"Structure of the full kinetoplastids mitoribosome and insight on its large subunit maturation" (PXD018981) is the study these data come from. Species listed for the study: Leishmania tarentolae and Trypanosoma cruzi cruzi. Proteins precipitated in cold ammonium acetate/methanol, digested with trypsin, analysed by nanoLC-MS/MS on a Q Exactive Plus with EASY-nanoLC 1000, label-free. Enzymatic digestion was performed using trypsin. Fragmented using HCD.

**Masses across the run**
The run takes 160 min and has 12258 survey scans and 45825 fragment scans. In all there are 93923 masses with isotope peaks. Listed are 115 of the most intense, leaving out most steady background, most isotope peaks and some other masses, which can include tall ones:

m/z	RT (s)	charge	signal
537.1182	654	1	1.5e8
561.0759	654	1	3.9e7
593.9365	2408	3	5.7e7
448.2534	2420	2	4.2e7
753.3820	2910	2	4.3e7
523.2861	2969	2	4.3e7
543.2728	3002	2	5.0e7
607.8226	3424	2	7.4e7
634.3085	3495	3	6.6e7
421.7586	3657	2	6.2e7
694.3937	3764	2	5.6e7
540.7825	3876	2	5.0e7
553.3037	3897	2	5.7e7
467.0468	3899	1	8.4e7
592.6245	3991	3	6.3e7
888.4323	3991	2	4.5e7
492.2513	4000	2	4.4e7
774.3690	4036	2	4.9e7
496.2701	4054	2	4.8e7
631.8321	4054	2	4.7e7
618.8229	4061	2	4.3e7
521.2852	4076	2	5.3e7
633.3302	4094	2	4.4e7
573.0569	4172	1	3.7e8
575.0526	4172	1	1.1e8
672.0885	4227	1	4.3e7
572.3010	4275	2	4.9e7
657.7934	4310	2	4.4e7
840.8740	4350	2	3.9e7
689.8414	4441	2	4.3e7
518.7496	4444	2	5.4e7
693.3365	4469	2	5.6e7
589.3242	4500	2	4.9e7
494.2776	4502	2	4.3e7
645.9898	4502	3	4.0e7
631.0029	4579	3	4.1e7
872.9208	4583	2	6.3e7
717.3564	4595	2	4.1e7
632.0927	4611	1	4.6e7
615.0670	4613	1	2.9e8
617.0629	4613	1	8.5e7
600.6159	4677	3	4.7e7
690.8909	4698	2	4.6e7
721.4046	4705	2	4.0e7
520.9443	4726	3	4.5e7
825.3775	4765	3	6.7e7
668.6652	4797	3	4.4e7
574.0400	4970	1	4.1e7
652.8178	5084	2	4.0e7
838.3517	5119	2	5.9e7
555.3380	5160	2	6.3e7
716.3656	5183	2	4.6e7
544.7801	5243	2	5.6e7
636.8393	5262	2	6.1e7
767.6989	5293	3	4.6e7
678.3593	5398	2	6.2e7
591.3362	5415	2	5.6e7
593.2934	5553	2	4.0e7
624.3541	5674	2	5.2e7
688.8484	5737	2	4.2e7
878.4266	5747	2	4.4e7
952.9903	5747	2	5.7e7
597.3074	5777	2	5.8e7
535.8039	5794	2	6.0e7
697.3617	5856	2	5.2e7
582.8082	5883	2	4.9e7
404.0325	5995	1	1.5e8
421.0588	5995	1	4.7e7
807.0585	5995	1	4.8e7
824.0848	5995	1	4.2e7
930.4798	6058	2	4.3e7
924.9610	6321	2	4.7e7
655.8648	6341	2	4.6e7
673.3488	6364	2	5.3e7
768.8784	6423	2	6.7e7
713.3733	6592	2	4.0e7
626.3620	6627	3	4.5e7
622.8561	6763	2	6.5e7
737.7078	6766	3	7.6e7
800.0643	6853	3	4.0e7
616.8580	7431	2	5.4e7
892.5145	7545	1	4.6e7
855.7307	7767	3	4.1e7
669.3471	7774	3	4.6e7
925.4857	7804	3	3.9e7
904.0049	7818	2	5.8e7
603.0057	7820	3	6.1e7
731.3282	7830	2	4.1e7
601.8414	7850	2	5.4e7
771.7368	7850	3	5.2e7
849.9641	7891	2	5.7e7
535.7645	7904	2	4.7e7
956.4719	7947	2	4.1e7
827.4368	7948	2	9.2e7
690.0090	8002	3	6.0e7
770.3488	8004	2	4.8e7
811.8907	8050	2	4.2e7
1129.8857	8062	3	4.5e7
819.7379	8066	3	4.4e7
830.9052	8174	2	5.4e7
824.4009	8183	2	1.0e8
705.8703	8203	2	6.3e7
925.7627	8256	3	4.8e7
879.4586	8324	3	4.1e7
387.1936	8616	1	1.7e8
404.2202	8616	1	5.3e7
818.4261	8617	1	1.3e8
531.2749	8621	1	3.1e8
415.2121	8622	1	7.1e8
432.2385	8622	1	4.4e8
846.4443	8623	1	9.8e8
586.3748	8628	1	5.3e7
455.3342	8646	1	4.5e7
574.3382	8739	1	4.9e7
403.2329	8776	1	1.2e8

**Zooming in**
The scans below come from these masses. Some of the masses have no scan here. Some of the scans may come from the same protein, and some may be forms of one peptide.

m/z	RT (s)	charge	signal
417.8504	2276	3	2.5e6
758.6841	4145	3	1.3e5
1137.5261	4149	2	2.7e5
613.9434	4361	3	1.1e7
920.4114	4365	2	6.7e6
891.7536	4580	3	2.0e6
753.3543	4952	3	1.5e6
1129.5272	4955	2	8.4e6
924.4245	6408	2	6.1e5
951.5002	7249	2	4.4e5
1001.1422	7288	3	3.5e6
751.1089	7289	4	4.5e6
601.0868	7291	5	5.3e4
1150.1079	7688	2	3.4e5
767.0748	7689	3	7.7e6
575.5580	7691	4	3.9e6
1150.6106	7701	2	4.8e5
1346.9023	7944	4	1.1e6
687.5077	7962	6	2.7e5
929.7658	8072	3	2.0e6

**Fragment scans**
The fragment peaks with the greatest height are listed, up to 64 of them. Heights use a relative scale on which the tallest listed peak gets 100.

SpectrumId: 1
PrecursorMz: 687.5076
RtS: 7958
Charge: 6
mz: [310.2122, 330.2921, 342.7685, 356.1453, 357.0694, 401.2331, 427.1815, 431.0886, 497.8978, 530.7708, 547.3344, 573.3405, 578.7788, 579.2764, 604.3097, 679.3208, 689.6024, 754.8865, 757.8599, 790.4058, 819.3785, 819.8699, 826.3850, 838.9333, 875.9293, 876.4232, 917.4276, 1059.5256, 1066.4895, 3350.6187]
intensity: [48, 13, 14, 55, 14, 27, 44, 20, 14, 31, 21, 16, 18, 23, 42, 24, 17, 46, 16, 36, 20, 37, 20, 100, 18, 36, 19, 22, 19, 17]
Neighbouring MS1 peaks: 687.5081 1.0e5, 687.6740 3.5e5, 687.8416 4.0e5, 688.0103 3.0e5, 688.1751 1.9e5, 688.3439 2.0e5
Explained peaks:
y4 573.3405
y6++ 401.2331
y9++ 530.7708
y10++ 604.3097
y13++ 754.8865
y14++ 790.4058
y15++ 838.9333
internal-PEE 356.1453
internal-PEEA 427.1815
Ranking:
  SPPEEAWTSHEDAVERFYAIKPASTIFGSDLDRLER [0.60]
  other [0.40]

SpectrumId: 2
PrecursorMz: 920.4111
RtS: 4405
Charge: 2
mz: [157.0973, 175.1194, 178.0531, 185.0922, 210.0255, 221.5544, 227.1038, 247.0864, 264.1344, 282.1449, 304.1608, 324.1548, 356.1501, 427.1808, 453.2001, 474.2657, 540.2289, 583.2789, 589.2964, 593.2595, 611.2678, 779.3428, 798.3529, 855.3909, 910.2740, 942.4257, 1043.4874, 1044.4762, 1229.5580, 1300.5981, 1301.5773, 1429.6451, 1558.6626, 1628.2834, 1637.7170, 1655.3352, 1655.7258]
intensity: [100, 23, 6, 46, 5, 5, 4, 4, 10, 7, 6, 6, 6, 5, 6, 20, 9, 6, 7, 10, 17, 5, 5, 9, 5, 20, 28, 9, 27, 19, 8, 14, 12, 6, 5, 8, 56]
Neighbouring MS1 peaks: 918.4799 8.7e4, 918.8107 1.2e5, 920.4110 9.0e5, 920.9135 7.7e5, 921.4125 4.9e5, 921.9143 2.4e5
Explained peaks:
y1 175.1194
y2 304.1608
y4 474.2657
y5 589.2964
y7 855.3909
y8 942.4257
y9 1043.4874
y10 1229.5580
y11 1300.5981
y12 1429.6451
y13 1558.6626
y14 1655.7258
b2 185.0922
b3 282.1449
b5 540.2289
b6 611.2678
y14-H2O 1637.7170
b3-H2O 264.1344
b6-H2O 593.2595
b7-H2O 779.3428
a2 157.0973
internal-PE 227.1038
internal-PPE 324.1548
internal-PEEA 427.1808
internal-PPEE 453.2001
Ranking:
  SPPEEAWTSHEDAVER [0.99]

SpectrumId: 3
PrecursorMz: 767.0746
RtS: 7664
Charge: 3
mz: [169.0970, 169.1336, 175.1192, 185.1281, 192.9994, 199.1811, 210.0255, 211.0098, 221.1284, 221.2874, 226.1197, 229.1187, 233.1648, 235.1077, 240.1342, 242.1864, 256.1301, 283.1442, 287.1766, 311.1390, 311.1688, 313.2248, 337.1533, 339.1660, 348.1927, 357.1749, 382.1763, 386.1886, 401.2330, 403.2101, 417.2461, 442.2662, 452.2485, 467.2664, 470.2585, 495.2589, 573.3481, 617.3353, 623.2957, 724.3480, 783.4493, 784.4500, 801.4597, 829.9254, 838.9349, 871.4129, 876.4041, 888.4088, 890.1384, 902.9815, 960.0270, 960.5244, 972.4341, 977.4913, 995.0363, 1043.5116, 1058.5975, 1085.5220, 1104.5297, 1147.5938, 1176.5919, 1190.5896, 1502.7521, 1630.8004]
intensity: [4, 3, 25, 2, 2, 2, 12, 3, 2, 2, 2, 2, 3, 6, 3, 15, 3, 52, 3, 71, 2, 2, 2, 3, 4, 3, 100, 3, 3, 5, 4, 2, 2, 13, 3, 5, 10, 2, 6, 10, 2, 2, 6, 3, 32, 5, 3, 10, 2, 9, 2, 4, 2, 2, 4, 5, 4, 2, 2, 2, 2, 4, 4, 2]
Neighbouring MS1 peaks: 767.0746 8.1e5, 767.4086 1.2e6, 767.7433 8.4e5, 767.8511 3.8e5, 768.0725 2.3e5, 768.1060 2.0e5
Explained peaks:
y1 175.1192
y3 417.2461
y4 573.3481
y4++ 287.1766
y6 801.4597
y6++ 401.2330
y15++ 838.9349
y16++ 902.9815
y18++ 995.0363
b2 311.1390
b3 382.1763
b4 495.2589
y6-H2O 783.4493
y9-NH3 1043.5116
y10-NH3 1190.5896
y15-H2O++ 829.9254
a2 283.1442
a4 467.2664
internal-AI 185.1281
internal-DL 229.1187
internal-YA 235.1077
internal-IK 242.1864
internal-PAS 256.1301
internal-AIK 313.2248
internal-YAI 348.1927
internal-PAST 357.1749
internal-PASTI 470.2585
Ranking:
  FYAIKPASTIFGSDLDRLER [0.90]
Probable co-eluting peptide: APGAWQLEDERHMSPEFNTFTGYPMR (4+), giving b2 169.0970, b3 226.1197, y3 403.2101, y5 623.2957, y6 724.3480, y7 871.4129

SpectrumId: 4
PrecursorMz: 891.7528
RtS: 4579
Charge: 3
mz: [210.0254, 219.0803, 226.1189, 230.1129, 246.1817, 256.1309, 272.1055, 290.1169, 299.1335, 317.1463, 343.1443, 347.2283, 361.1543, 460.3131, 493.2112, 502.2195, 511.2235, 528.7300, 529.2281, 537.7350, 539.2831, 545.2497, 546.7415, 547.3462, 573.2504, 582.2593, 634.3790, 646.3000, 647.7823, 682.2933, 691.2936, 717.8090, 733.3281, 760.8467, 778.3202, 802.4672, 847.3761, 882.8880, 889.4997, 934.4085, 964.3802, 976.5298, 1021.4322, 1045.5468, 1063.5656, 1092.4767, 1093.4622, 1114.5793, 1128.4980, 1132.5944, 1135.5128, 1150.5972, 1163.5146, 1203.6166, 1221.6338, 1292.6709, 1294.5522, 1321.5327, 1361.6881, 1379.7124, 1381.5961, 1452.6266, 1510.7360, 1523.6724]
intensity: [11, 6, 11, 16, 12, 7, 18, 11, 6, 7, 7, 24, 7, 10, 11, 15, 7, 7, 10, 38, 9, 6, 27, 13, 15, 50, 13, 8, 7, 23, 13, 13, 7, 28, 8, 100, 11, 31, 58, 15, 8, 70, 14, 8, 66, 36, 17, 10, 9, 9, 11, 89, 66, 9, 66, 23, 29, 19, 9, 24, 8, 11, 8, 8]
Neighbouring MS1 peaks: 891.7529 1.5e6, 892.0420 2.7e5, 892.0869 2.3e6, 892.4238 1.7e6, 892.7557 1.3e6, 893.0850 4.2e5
Explained peaks:
y2 246.1817
y3 347.2283
y4 460.3131
y5 547.3462
y6 634.3790
y8 802.4672
y9 889.4997
y10 976.5298
y11 1063.5656
y12 1150.5972
y13 1221.6338
y14 1292.6709
y15 1379.7124
y16 1510.7360
b4 545.2497
b5 646.3000
b6 733.3281
b7 847.3761
b8 934.4085
b9 1021.4322
b9++ 511.2235
b10 1092.4767
b10++ 546.7415
b11 1163.5146
b11++ 582.2593
b12 1294.5522
b12++ 647.7823
b13 1381.5961
b13++ 691.2936
b14 1452.6266
b15 1523.6724
y11-H2O 1045.5468
y12-H2O 1132.5944
y13-H2O 1203.6166
y15-H2O 1361.6881
b9-H2O++ 502.2195
b10-H2O++ 537.7350
b11-H2O++ 573.2504
b13-H2O++ 682.2933
b14-H2O++ 717.8090
a11 1135.5128
internal-MS 219.0803
internal-SAA 230.1129
internal-SPA 256.1309
internal-AMS-H2O 272.1055
internal-AMS 290.1169
internal-SSAA 317.1463
internal-SAAM 361.1543
Ranking:
  C[Carbamidomethyl]VRETSNSSAAMSAASSSSPASSLTVK [0.99]

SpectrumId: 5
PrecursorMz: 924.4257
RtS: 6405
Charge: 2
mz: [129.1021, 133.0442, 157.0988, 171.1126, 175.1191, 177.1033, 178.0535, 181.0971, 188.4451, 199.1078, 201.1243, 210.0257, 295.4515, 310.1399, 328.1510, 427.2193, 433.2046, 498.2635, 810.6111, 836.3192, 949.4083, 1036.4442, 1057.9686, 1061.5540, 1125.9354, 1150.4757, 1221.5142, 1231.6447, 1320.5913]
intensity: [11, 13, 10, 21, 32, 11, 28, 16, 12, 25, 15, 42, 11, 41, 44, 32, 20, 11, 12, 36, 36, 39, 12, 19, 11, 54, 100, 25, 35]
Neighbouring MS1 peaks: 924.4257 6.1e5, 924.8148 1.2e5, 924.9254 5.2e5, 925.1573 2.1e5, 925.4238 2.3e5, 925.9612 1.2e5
Explained peaks:
y1 175.1191
y3 433.2046
y6 836.3192
y7 949.4083
y8 1036.4442
y9 1150.4757
y10 1221.5142
y11 1320.5913
b2 201.1243
internal-VA 171.1126
internal-PT-H2O 181.0971
internal-PT 199.1078
internal-PTE-H2O 310.1399
internal-PTE 328.1510
internal-PTEV 427.2193
C(cam) immonium 133.0442
Ranking:
  ISPTEVANSIC[Carbamidomethyl]QDEER [0.99]

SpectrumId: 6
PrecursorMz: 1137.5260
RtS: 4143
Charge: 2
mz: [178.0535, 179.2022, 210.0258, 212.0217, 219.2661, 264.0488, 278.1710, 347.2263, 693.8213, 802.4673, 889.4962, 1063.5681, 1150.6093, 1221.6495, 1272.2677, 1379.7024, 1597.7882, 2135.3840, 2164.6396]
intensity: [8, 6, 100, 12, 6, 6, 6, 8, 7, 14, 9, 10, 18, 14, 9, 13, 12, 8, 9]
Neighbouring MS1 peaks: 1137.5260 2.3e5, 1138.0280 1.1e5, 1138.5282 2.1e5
Compared with scan 4, this peptide measures about 399.20 Da lighter. The peaks in common include that scan's y3, y8, y9, y11, y12, y13 and y15.
Explained peaks:
y3 347.2263
y8 802.4673
y9 889.4962
y11 1063.5681
y12 1150.6093
y13 1221.6495
y15 1379.7024
y17 1597.7882
Ranking:
  ETSNSSAAM[Oxidation]SAASSSSPASSLTVK [0.90]

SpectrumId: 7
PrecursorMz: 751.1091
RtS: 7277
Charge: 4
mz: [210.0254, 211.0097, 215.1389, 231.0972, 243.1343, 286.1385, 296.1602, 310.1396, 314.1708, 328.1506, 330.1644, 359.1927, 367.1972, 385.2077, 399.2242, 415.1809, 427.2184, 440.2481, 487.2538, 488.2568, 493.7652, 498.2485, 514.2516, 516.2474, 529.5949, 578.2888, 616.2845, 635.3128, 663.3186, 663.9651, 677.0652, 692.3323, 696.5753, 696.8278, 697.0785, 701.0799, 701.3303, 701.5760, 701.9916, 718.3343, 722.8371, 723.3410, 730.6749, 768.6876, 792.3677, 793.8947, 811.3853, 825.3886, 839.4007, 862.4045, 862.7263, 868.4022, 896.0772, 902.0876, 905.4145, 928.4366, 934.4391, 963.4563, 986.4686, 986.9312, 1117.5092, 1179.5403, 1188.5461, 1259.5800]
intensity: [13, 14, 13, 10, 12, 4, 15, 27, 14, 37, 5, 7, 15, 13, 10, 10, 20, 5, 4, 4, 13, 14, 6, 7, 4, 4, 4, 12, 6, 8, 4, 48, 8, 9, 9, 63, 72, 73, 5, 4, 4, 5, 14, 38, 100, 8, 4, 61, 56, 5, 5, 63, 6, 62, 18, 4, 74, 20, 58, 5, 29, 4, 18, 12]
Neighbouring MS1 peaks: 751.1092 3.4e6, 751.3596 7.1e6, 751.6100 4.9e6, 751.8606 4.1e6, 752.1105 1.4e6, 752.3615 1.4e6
Explained peaks:
y5 616.2845
y8++ 493.7652
y13++ 793.8947
y13+++ 529.5949
y16+++ 663.9651
y18+++ 730.6749
y19+++ 768.6876
y20+++ 792.3677
y21+++ 825.3886
y22+++ 868.4022
y23+++ 902.0876
y24+++ 934.4391
y24++++ 701.0799
y25+++ 963.4563
y25++++ 722.8371
b4 399.2242
y10-NH3++ 578.2888
y16-NH3++ 986.9312
y20-NH3++ 1179.5403
internal-SPT 286.1385
internal-PTE-H2O 310.1396
internal-PTE 328.1506
internal-TEV 330.1644
internal-SPTE 415.1809
internal-PTEV 427.2184
y24++++ 13C 701.3303
y24++++ 13C2 701.5760
Ranking:
  ISPTEVANSIC[Carbamidomethyl]QDEERADRLTPC[Carbamidomethyl]SPR [0.90]

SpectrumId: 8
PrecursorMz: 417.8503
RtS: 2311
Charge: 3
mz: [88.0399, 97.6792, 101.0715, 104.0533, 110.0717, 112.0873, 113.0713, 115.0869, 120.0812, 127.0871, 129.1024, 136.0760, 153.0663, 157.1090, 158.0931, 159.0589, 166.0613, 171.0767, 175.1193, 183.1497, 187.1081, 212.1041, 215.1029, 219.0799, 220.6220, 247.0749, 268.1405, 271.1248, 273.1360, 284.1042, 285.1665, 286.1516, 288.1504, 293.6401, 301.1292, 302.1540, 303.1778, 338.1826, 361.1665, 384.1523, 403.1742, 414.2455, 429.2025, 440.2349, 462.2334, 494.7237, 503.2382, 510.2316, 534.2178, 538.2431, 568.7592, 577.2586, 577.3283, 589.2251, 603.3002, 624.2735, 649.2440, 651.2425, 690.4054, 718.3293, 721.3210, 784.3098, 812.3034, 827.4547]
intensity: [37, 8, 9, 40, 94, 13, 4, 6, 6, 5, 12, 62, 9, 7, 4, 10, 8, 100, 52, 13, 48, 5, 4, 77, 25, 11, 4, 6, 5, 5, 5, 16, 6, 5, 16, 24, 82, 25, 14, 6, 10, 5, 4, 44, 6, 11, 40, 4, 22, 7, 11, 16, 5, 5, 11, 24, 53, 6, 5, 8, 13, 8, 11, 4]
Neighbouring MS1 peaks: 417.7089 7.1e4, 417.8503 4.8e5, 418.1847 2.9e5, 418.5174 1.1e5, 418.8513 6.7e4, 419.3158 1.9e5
Explained peaks:
y1 175.1193
y2 303.1778
y3 440.2349
y3++ 220.6220
y4 603.3002
y4++ 302.1540
y5 718.3293
y7++ 503.2382
y8++ 568.7592
b2 247.0749
b4 534.2178
b5 649.2440
b6 812.3034
y1-H2O 157.1090
y1-NH3 158.0931
y2-H2O 285.1665
y2-NH3 286.1516
y4-NH3++ 293.6401
y6-NH3++ 429.2025
y7-NH3++ 494.7237
a1 88.0399
a2 219.0799
a6 784.3098
internal-YH-CO 273.1360
internal-MR 288.1504
internal-YH 301.1292
internal-MRD 403.1742
Q immonium 101.0715
M immonium 104.0533
H immonium 110.0717
R-NH3 immonium 112.0873
Y immonium 136.0760
Ranking:
  DMMRDYHQR [0.99]

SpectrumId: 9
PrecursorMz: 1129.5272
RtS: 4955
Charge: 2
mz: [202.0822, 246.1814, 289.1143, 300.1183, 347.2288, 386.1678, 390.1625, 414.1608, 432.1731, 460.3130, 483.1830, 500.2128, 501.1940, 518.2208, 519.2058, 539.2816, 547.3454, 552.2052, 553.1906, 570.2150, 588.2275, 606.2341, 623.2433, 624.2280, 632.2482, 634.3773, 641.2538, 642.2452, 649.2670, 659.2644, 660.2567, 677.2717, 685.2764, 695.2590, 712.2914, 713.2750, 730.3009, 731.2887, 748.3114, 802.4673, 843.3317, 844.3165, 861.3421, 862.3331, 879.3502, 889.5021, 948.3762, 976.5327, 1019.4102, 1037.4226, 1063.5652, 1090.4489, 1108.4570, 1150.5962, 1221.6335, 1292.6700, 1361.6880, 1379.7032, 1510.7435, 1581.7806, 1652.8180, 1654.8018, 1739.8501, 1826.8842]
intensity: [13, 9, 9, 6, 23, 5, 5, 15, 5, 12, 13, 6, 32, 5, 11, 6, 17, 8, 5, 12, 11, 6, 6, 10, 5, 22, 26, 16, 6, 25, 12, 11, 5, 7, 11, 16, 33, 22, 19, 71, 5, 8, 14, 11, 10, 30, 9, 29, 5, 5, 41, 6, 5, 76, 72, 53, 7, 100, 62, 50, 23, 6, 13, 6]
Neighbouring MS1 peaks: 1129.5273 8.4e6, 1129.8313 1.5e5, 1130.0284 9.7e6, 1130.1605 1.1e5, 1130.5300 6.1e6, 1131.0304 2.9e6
Against scan 6, the neutral mass is about 16.00 Da lighter. The peaks in common include that scan's y3, y8, y9, y11, y12, y13 and y15. Shifted by that mass: that scan's y17 to 1581.7806.
Explained peaks:
y2 246.1814
y3 347.2288
y4 460.3130
y5 547.3454
y6 634.3773
y8 802.4673
y9 889.5021
y10 976.5327
y11 1063.5652
y12 1150.5962
y13 1221.6335
y14 1292.6700
y15 1379.7032
y16 1510.7435
y17 1581.7806
y18 1652.8180
y19 1739.8501
y20 1826.8842
b4 432.1731
b5 519.2058
b6 606.2341
b7 677.2717
b8 748.3114
b9 879.3502
b11 1037.4226
b12 1108.4570
y15-H2O 1361.6880
b3-H2O 300.1183
b4-H2O 414.1608
b5-H2O 501.1940
b6-H2O 588.2275
b7-H2O 659.2644
b8-H2O 730.3009
b8-NH3 731.2887
b9-H2O 861.3421
b9-NH3 862.3331
b10-H2O 948.3762
b11-H2O 1019.4102
b12-H2O 1090.4489
internal-SN 202.0822
internal-SNS 289.1143
internal-TSNS 390.1625
Ranking:
  ETSNSSAAMSAASSSSPASSLTVK [0.99]

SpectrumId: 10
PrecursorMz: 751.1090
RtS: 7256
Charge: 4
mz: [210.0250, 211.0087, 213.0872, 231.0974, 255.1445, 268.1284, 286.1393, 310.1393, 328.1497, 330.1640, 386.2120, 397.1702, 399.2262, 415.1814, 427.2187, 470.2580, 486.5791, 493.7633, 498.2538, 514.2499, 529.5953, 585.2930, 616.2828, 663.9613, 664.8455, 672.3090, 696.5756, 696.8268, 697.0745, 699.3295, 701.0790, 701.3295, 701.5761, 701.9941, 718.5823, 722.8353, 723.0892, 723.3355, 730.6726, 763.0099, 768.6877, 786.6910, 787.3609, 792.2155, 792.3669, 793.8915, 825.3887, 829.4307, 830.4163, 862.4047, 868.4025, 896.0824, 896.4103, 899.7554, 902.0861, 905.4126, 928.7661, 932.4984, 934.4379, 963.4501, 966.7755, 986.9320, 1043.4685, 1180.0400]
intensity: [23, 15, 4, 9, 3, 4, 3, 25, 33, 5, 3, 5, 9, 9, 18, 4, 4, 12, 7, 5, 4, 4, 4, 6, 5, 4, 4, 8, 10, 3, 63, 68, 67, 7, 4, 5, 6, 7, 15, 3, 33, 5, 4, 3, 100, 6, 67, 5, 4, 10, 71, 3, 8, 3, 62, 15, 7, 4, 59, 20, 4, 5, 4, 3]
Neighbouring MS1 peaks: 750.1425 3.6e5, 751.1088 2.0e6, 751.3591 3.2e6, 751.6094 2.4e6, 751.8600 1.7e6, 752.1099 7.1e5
The same precursor as scan 7 and at about the same time. Recurring here: that scan's y20+++, y21+++, y22+++, y23+++, y24+++, y24++++, y25+++ and y25++++.
Explained peaks:
y5 616.2828
y7 830.4163
y8++ 493.7633
y11++ 664.8455
y12+++ 486.5791
y13++ 793.8915
y13+++ 529.5953
y16+++ 663.9613
y18+++ 730.6726
y19+++ 768.6877
y20+++ 792.3669
y21+++ 825.3887
y22+++ 868.4025
y23+++ 902.0861
y24+++ 934.4379
y24++++ 701.0790
y25+++ 963.4501
y25++++ 722.8353
b4 399.2262
y2-NH3 255.1445
y6-H2O 699.3295
y16-NH3++ 986.9320
y17-NH3++ 1043.4685
internal-TE-H2O 213.0872
internal-TE 231.0974
internal-SPT-H2O 268.1284
internal-SPT 286.1393
internal-PTE-H2O 310.1393
internal-PTE 328.1497
internal-TEV 330.1640
internal-SPTE 415.1814
internal-PTEV 427.2187
internal-PTEVA 498.2538
y24++++ 13C 701.3295
y24++++ 13C2 701.5761
y25++++ 13C 723.0892
y25++++ 13C2 723.3355
Ranking:
  ISPTEVANSIC[Carbamidomethyl]QDEERADRLTPC[Carbamidomethyl]SPR [0.99]

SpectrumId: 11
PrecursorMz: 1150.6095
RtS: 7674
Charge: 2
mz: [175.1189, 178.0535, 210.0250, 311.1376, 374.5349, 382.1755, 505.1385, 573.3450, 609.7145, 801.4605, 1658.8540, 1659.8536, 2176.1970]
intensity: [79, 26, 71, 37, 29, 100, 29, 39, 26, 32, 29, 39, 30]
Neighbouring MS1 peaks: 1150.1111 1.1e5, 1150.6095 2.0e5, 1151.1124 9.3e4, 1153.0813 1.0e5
Explained peaks:
y1 175.1189
y4 573.3450
y6 801.4605
b2 311.1376
b3 382.1755
y15-H2O 1658.8540
y15-H2O 13C 1659.8536
Ranking:
  FYAIKPASTIFGSDLDRLER selected as M+1 [0.90]

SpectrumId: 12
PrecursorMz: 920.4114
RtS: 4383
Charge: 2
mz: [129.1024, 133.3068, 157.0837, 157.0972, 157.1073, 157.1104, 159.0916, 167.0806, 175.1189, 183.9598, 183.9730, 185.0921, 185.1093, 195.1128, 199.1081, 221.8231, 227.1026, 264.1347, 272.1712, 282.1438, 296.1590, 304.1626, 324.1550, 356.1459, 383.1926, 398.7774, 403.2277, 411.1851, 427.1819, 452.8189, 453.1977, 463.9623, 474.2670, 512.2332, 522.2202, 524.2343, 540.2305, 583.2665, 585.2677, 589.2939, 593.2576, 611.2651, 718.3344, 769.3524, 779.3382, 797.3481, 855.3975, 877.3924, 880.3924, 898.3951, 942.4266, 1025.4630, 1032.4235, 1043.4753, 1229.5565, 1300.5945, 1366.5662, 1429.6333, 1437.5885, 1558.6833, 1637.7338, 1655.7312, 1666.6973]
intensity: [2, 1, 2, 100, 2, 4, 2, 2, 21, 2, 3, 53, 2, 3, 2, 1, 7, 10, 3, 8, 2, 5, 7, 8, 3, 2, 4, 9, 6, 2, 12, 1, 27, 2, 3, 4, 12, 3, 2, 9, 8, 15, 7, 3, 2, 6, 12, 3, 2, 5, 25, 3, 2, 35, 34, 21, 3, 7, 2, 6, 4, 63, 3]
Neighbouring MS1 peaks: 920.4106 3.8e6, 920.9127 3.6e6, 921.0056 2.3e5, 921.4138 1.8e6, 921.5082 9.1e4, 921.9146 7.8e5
The same precursor as scan 2 and at about the same time. Recurring here: that scan's y7, y8, y9, y10, y11, y12, y13 and y14.
Explained peaks:
y1 175.1189
y2 304.1626
y3 403.2277
y4 474.2670
y5 589.2939
y6 718.3344
y7 855.3975
y8 942.4266
y9 1043.4753
y10 1229.5565
y11 1300.5945
y12 1429.6333
y13 1558.6833
y14 1655.7312
b2 185.0921
b3 282.1438
b4 411.1851
b5 540.2305
b6 611.2651
b7 797.3481
b8 898.3951
b12 1366.5662
b13 1437.5885
y1-H2O 157.1073
y9-H2O 1025.4630
y14-H2O 1637.7338
b2-H2O 167.0806
b3-H2O 264.1347
b5-H2O 522.2202
b6-H2O 593.2576
b7-H2O 779.3382
b8-H2O 880.3924
a2 157.0972
a4 383.1926
a5 512.2332
a7 769.3524
internal-PP 195.1128
internal-PE-CO 199.1081
internal-PE 227.1026
internal-PPE 324.1550
internal-PEE 356.1459
internal-PEEA 427.1819
internal-PPEE 453.1977
internal-PPEEA 524.2343
W immonium 159.0916
Ranking:
  SPPEEAWTSHEDAVER [0.99]

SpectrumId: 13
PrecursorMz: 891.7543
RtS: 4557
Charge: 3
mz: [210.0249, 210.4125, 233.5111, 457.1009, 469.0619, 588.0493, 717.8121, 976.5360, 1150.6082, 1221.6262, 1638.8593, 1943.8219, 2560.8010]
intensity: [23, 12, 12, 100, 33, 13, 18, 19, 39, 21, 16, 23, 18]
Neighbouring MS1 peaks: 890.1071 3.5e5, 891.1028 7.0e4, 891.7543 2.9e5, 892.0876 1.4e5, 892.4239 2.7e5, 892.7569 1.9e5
The same precursor as scan 4 and at about the same time. Shared peaks include scan 4's y10, y12 and y13.
Explained peaks:
y10 976.5360
y12 1150.6082
y13 1221.6262
b14-H2O++ 717.8121
Ranking:
  C[Carbamidomethyl]VRETSNSSAAMSAASSSSPASSLTVK [0.60]
  other [0.40]

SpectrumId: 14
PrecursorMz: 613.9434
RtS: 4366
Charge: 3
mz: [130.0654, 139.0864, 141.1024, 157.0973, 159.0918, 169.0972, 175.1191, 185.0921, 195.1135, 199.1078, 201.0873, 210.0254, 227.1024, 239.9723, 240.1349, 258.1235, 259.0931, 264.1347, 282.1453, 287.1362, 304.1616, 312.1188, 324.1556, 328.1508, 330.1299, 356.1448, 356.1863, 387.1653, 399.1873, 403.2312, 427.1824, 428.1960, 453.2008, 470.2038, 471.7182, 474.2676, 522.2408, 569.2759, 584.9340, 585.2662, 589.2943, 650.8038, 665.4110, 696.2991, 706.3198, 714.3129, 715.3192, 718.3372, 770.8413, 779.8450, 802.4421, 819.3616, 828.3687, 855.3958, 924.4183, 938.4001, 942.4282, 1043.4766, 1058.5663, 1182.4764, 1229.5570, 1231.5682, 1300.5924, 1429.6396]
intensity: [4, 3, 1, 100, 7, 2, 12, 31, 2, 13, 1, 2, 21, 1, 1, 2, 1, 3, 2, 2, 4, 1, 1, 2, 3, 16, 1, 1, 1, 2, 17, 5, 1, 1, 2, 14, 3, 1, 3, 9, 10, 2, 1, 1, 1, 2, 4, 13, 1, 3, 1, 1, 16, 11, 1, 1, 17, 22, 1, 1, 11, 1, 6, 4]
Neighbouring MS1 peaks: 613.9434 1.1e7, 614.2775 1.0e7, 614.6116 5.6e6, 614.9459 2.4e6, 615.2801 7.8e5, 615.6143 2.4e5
Same neutral mass as scan 12, in a different charge state and at about the same time. Recurring here: scan 12's y5, y6, y7, y8, y9, y10, y11 and y12.
Explained peaks:
y1 175.1191
y2 304.1616
y3 403.2312
y4 474.2676
y5 589.2943
y6 718.3372
y7 855.3958
y8 942.4282
y8++ 471.7182
y9 1043.4766
y9++ 522.2408
y10 1229.5570
y11 1300.5924
y11++ 650.8038
y12 1429.6396
y12++ 715.3192
y13++ 779.8450
y14++ 828.3687
y15+++ 584.9340
b2 185.0921
b3 282.1453
y2-NH3 287.1362
y8-H2O 924.4183
y12-H2O++ 706.3198
y13-H2O++ 770.8413
y14-H2O++ 819.3616
b3-H2O 264.1347
a2 157.0973
internal-PP 195.1135
internal-PE-CO 199.1078
internal-EA 201.0873
internal-PE 227.1024
internal-AW 258.1235
internal-EE 259.0931
internal-EEA-H2O 312.1188
internal-PPE 324.1556
internal-EEA 330.1299
internal-PEE 356.1448
internal-EAW 387.1653
internal-PEEA 427.1824
internal-PPEE 453.2008
internal-PEEAWT 714.3129
W immonium 159.0918
Ranking:
  SPPEEAWTSHEDAVER [0.99]

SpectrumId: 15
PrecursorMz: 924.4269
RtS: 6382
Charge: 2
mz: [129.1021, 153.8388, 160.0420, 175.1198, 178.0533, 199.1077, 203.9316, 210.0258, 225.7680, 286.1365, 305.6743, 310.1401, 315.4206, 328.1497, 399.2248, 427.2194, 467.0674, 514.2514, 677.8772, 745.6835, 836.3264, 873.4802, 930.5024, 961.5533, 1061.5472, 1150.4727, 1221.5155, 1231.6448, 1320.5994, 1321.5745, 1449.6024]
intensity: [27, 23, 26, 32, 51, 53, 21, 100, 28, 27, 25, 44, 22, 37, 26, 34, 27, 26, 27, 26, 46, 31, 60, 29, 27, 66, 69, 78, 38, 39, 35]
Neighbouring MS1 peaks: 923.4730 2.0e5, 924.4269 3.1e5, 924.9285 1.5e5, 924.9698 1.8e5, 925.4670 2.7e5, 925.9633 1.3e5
The same precursor as scan 5 and at about the same time. Shared peaks include scan 5's y1, y6, y9, y10 and y11.
Explained peaks:
y1 175.1198
y6 836.3264
y9 1150.4727
y10 1221.5155
y11 1320.5994
y12 1449.6024
b4 399.2248
internal-PTE-H2O 310.1401
internal-PTE 328.1497
internal-PTEV 427.2194
Ranking:
  ISPTEVANSIC[Carbamidomethyl]QDEER [0.90]
Probable co-eluting peptide: MLC[Carbamidomethyl]NVGLMGPQVTTTAR (2+), giving y8 873.4802, y9 930.5024, y10 1061.5472, y12 1231.6448

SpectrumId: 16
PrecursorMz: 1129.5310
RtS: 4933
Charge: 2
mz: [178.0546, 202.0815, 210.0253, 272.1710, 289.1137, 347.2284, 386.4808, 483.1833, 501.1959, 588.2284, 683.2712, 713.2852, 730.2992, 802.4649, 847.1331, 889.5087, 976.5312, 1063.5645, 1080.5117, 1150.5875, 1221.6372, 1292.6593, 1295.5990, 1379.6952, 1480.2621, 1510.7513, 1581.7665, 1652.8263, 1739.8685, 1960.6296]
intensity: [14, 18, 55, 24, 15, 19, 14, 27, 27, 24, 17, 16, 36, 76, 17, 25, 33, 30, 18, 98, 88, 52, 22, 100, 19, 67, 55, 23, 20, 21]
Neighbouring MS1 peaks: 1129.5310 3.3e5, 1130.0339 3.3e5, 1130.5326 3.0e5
The same precursor as scan 9 and at about the same time. Shared peaks include scan 9's y12, y13, y14, y15, y16, y17, y18 and y19.
Explained peaks:
y3 347.2284
y8 802.4649
y9 889.5087
y10 976.5312
y11 1063.5645
y12 1150.5875
y13 1221.6372
y14 1292.6593
y15 1379.6952
y16 1510.7513
y17 1581.7665
y18 1652.8263
y19 1739.8685
b5-H2O 501.1959
b6-H2O 588.2284
b8-H2O 730.2992
internal-SN 202.0815
internal-SNS 289.1137
Ranking:
  ETSNSSAAMSAASSSSPASSLTVK [0.99]

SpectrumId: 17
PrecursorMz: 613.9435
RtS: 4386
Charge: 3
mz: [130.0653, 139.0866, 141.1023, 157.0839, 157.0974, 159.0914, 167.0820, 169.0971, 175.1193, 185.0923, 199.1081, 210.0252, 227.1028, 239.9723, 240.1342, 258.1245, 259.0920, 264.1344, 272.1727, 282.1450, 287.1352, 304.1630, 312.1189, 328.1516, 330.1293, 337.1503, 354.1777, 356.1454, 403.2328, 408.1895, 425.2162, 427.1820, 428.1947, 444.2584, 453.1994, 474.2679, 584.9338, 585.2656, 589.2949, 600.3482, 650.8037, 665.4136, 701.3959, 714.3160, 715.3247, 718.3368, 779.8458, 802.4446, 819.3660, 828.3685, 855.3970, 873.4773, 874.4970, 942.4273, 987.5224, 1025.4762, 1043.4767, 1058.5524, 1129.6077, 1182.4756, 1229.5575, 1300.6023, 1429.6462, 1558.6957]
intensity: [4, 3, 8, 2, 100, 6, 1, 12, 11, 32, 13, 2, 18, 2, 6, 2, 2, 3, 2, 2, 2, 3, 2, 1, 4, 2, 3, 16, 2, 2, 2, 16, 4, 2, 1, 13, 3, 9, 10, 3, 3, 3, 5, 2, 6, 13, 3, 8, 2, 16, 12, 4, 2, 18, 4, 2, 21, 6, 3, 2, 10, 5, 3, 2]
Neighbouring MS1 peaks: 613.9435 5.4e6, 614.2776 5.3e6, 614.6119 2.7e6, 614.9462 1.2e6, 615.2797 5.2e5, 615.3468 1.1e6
Same precursor as scan 14 and at about the same time. Recurring here: scan 14's y10, y11, y11++, y12, y12++, y13++, y14++ and y15+++.
Explained peaks:
y1 175.1193
y2 304.1630
y3 403.2328
y4 474.2679
y5 589.2949
y6 718.3368
y7 855.3970
y8 942.4273
y9 1043.4767
y10 1229.5575
y11 1300.6023
y11++ 650.8037
y12 1429.6462
y12++ 715.3247
y13 1558.6957
y13++ 779.8458
y14++ 828.3685
y15+++ 584.9338
b2 185.0923
b3 282.1450
y2-NH3 287.1352
y9-H2O 1025.4762
y14-H2O++ 819.3660
b2-H2O 167.0820
b3-H2O 264.1344
a2 157.0974
internal-PE-CO 199.1081
internal-PE 227.1028
internal-AW 258.1245
internal-EE 259.0920
internal-EEA-H2O 312.1189
internal-EEA 330.1293
internal-PEE 356.1454
internal-PEEA 427.1820
internal-PPEE 453.1994
W immonium 159.0914
Ranking:
  SPPEEAWTSHEDAVER [0.99]

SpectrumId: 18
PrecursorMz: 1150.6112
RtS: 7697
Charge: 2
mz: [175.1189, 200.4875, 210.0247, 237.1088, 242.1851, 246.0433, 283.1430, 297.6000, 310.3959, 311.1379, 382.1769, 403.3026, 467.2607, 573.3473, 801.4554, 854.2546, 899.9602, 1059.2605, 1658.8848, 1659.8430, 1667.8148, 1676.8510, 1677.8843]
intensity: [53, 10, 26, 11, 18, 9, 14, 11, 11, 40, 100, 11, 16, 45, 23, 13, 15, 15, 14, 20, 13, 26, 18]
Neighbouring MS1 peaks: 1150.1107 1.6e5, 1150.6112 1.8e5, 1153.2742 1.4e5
Explained peaks:
y1 175.1189
y4 573.3473
y6 801.4554
y15 1676.8510
b2 311.1379
b3 382.1769
y15-NH3 1659.8430
a2 283.1430
internal-IK 242.1851
Ranking:
  FYAIKPASTIFGSDLDRLER selected as M+1 [0.90]

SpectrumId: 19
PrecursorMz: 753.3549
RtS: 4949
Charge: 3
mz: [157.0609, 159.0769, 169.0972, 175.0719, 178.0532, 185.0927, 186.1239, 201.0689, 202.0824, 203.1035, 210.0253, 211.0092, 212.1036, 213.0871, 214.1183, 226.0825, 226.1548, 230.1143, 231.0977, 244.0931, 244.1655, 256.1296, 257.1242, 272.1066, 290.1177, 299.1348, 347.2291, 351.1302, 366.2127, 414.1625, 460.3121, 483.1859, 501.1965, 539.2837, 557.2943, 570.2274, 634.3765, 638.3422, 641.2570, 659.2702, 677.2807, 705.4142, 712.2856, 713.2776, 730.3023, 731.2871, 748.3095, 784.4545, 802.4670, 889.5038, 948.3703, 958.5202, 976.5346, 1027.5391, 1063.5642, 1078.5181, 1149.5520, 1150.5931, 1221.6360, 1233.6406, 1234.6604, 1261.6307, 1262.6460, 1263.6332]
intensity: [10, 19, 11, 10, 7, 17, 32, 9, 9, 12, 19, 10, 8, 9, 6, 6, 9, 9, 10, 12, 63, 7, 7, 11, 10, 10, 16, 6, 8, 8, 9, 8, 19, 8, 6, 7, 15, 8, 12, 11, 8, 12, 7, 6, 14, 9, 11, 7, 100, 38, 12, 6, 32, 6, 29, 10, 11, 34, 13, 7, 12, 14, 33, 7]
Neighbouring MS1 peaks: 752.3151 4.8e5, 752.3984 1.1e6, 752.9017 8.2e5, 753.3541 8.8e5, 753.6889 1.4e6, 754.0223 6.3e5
Same neutral mass as scan 9, in a different charge state and at about the same time. Shared peaks include scan 9's y4, y6, y8, y9, y10, y11, y12 and y13.
Explained peaks:
y3 347.2291
y4 460.3121
y6 634.3765
y7 705.4142
y8 802.4670
y9 889.5038
y10 976.5346
y11 1063.5642
y12 1150.5931
y13 1221.6360
b2 231.0977
b7 677.2807
b8 748.3095
y8-H2O 784.4545
y10-H2O 958.5202
b2-H2O 213.0871
b4-H2O 414.1625
b5-H2O 501.1965
b7-H2O 659.2702
b8-H2O 730.3023
b8-NH3 731.2871
b10-H2O 948.3703
a2 203.1035
internal-SS-H2O 157.0609
internal-SA 159.0769
internal-PA 169.0972
internal-SS 175.0719
internal-SP 185.0927
internal-SN 202.0824
internal-SAA-H2O 212.1036
internal-SAA 230.1143
internal-SPA 256.1296
internal-AMS-H2O 272.1066
internal-AMS 290.1177
internal-PASSLT 557.2943
Ranking:
  ETSNSSAAMSAASSSSPASSLTVK [0.99]

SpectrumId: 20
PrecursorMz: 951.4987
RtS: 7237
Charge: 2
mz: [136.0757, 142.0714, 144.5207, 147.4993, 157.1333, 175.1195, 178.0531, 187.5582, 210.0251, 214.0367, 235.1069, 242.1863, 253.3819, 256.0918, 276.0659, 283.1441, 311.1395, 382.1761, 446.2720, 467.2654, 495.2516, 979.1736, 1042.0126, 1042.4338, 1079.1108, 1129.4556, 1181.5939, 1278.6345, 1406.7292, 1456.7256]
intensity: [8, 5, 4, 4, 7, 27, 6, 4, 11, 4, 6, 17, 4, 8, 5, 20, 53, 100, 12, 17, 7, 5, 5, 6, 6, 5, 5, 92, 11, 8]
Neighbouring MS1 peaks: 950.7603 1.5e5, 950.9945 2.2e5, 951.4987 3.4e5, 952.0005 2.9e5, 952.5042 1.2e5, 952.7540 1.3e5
Explained peaks:
y1 175.1195
y11 1181.5939
y12 1278.6345
y13 1406.7292
b2 311.1395
b3 382.1761
a2 283.1441
internal-YA 235.1069
internal-IK 242.1863
Y immonium 136.0757
Ranking:
  FYAIKPASTIFGSDLDR selected as M+1 [0.90]

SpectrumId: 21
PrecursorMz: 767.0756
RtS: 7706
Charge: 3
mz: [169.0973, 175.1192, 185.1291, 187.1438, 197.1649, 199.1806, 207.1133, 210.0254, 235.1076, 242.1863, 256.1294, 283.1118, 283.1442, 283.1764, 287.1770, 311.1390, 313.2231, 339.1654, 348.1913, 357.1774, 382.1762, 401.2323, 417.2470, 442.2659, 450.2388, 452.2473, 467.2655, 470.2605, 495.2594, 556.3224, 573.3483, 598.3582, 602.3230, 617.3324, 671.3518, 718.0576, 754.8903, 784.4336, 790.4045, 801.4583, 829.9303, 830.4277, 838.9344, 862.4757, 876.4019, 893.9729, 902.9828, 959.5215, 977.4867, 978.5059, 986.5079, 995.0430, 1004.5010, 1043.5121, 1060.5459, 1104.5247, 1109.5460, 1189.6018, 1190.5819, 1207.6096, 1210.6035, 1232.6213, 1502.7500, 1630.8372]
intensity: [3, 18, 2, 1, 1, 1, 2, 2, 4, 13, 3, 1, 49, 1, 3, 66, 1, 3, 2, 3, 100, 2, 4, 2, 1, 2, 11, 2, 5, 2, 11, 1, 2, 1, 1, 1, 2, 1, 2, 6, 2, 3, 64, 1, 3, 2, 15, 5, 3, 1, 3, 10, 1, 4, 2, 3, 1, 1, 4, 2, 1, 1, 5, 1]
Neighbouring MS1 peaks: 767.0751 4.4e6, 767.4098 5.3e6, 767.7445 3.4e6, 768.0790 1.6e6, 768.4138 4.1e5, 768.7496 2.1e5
Same precursor as scan 3. Recurring here: scan 3's y3, y4, y4++, y6, y6++, y15++, y16++ and y18++.
Explained peaks:
y1 175.1192
y3 417.2470
y4 573.3483
y4++ 287.1770
y6 801.4583
y6++ 401.2323
y9 1060.5459
y10 1207.6096
y13++ 754.8903
y14++ 790.4045
y15++ 838.9344
y16++ 902.9828
y17++ 959.5215
y18++ 995.0430
b2 311.1390
b3 382.1762
b4 495.2594
y4-NH3 556.3224
y5-NH3 671.3518
y6-NH3 784.4336
y9-NH3 1043.5121
y10-H2O 1189.6018
y10-NH3 1190.5819
y15-H2O++ 829.9303
y15-NH3++ 830.4277
y16-H2O++ 893.9729
a2 283.1442
a4 467.2655
internal-PA 169.0973
internal-AI 185.1291
internal-YA-CO 207.1133
internal-YA 235.1076
internal-IK 242.1863
internal-PAS 256.1294
internal-AIK 313.2231
internal-YAI 348.1913
internal-PAST 357.1774
internal-PASTI 470.2605
internal-PASTIF 617.3324
Ranking:
  FYAIKPASTIFGSDLDRLER [0.99]

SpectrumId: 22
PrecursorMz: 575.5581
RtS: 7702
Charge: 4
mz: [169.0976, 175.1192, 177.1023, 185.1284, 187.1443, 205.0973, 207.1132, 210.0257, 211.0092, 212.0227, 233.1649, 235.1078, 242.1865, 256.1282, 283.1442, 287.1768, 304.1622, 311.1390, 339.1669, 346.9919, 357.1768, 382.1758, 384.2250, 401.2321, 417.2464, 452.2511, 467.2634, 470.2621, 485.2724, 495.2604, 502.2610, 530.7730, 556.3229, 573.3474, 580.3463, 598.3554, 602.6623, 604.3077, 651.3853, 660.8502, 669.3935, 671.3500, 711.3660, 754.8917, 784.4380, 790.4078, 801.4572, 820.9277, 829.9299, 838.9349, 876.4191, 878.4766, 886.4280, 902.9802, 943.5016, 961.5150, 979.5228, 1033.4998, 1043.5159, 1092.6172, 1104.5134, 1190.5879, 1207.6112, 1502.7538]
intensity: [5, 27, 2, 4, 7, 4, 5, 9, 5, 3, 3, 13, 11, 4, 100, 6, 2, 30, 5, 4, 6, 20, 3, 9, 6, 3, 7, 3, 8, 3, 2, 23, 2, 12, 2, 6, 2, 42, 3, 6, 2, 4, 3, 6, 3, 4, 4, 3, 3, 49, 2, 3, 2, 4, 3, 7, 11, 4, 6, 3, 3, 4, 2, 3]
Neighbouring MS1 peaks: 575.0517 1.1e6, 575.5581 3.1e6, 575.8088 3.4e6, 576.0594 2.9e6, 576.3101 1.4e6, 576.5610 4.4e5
Same neutral mass as scan 3, at another charge. Shared peaks include that scan's y1, y3, y4, y4++, y6, y6++, y15++ and y16++.
Explained peaks:
y1 175.1192
y2 304.1622
y3 417.2464
y4 573.3474
y4++ 287.1768
y6 801.4572
y6++ 401.2321
y8++ 502.2610
y9++ 530.7730
y10 1207.6112
y10++ 604.3077
y11++ 660.8502
y13++ 754.8917
y14++ 790.4078
y15++ 838.9349
y16++ 902.9802
b2 311.1390
b3 382.1758
b4 495.2604
b8 878.4766
b9 979.5228
b10 1092.6172
y4-NH3 556.3229
y5-NH3 671.3500
y6-NH3 784.4380
y9-NH3 1043.5159
y10-NH3 1190.5879
y15-H2O++ 829.9299
b9-H2O 961.5150
a2 283.1442
a4 467.2634
internal-PA 169.0976
internal-FG-CO 177.1023
internal-AI 185.1284
internal-FG 205.0973
internal-YA-CO 207.1132
internal-YA 235.1078
internal-IK 242.1865
internal-PAS 256.1282
internal-PAST 357.1768
internal-KPAS 384.2250
internal-PASTI 470.2621
Ranking:
  FYAIKPASTIFGSDLDRLER [0.99]

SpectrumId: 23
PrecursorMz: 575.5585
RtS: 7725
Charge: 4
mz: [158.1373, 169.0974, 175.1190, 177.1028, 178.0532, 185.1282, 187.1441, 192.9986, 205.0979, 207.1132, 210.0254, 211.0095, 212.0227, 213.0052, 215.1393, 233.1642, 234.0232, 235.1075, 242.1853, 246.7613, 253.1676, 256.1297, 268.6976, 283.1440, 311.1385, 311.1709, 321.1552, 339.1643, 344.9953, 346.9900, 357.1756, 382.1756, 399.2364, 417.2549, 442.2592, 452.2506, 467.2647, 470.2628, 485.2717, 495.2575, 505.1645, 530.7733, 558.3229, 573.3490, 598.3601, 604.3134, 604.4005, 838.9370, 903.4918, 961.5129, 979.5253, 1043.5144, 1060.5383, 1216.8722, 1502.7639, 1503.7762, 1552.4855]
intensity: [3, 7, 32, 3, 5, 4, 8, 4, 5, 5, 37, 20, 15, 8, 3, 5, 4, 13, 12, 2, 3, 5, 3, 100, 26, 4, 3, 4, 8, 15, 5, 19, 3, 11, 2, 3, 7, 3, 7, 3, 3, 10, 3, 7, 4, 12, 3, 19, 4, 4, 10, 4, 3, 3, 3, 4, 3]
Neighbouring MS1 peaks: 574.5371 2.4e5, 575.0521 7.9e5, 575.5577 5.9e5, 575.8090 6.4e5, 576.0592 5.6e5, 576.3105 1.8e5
The same neutral mass as scan 21, at another charge and at about the same time. Shared peaks include that scan's b2, b3, b4, y1, y4, y9 and y15++.
Explained peaks:
y1 175.1190
y4 573.3490
y9 1060.5383
y9++ 530.7733
y10++ 604.3134
y15++ 838.9370
b2 311.1385
b3 382.1756
b4 495.2575
b9 979.5253
y3-H2O 399.2364
y9-NH3 1043.5144
b9-H2O 961.5129
a2 283.1440
a4 467.2647
internal-PA 169.0974
internal-FG-CO 177.1028
internal-AI 185.1282
internal-TI-CO 187.1441
internal-FG 205.0979
internal-YA-CO 207.1132
internal-TI 215.1393
internal-YA 235.1075
internal-IK 242.1853
internal-PAS 256.1297
internal-PAST 357.1756
internal-PASTI 470.2628
Ranking:
  FYAIKPASTIFGSDLDRLER [0.90]

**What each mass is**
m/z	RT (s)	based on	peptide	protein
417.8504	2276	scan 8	DMMRDYHQR	Uncharacterized protein (A0A640KEC3)
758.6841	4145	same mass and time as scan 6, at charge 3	ETSNSSAAM[Oxidation]SAASSSSPASSLTVK	Uncharacterized protein (A0A640KEC3)
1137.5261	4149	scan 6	ETSNSSAAM[Oxidation]SAASSSSPASSLTVK	Uncharacterized protein (A0A640KEC3)
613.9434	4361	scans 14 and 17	SPPEEAWTSHEDAVER	Uncharacterized protein (A0A640KEC3)
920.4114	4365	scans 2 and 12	SPPEEAWTSHEDAVER	Uncharacterized protein (A0A640KEC3)
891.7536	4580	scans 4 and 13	C[Carbamidomethyl]VRETSNSSAAMSAASSSSPASSLTVK	Uncharacterized protein (A0A640KEC3)
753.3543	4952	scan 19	ETSNSSAAMSAASSSSPASSLTVK	Uncharacterized protein (A0A640KEC3)
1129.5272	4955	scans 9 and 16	ETSNSSAAMSAASSSSPASSLTVK	Uncharacterized protein (A0A640KEC3)
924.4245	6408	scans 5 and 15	ISPTEVANSIC[Carbamidomethyl]QDEER	Uncharacterized protein (A0A640KEC3)
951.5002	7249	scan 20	FYAIKPASTIFGSDLDR selected as M+1	Uncharacterized protein (A0A640KEC3)
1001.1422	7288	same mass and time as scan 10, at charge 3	ISPTEVANSIC[Carbamidomethyl]QDEERADRLTPC[Carbamidomethyl]SPR	Uncharacterized protein (A0A640KEC3)
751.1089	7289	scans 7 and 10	ISPTEVANSIC[Carbamidomethyl]QDEERADRLTPC[Carbamidomethyl]SPR	Uncharacterized protein (A0A640KEC3)
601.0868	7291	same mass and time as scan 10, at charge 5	ISPTEVANSIC[Carbamidomethyl]QDEERADRLTPC[Carbamidomethyl]SPR	Uncharacterized protein (A0A640KEC3)
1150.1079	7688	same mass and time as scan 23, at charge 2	FYAIKPASTIFGSDLDRLER	Uncharacterized protein (A0A640KEC3)
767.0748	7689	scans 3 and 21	FYAIKPASTIFGSDLDRLER	Uncharacterized protein (A0A640KEC3)
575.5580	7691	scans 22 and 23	FYAIKPASTIFGSDLDRLER	Uncharacterized protein (A0A640KEC3)
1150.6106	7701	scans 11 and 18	FYAIKPASTIFGSDLDRLER selected as M+1	Uncharacterized protein (A0A640KEC3)
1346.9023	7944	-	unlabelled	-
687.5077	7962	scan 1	SPPEEAWTSHEDAVERFYAIKPASTIFGSDLDRLER (uncertain)	Uncharacterized protein (A0A640KEC3), if the peptide is right
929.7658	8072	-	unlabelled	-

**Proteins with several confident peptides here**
- Scans 2, 3, 4, 5, 6, 7, 8, 9, 10, 11, 12, 14, 15, 16, 17, 18, 19, 20, 21, 22 and 23: 8 peptides of Uncharacterized protein (LtaPh_1912651, A0A640KEC3). These scans cover residues 145-170 and 174-245 of its 915 residues. Scans 1 and 13 may belong here too.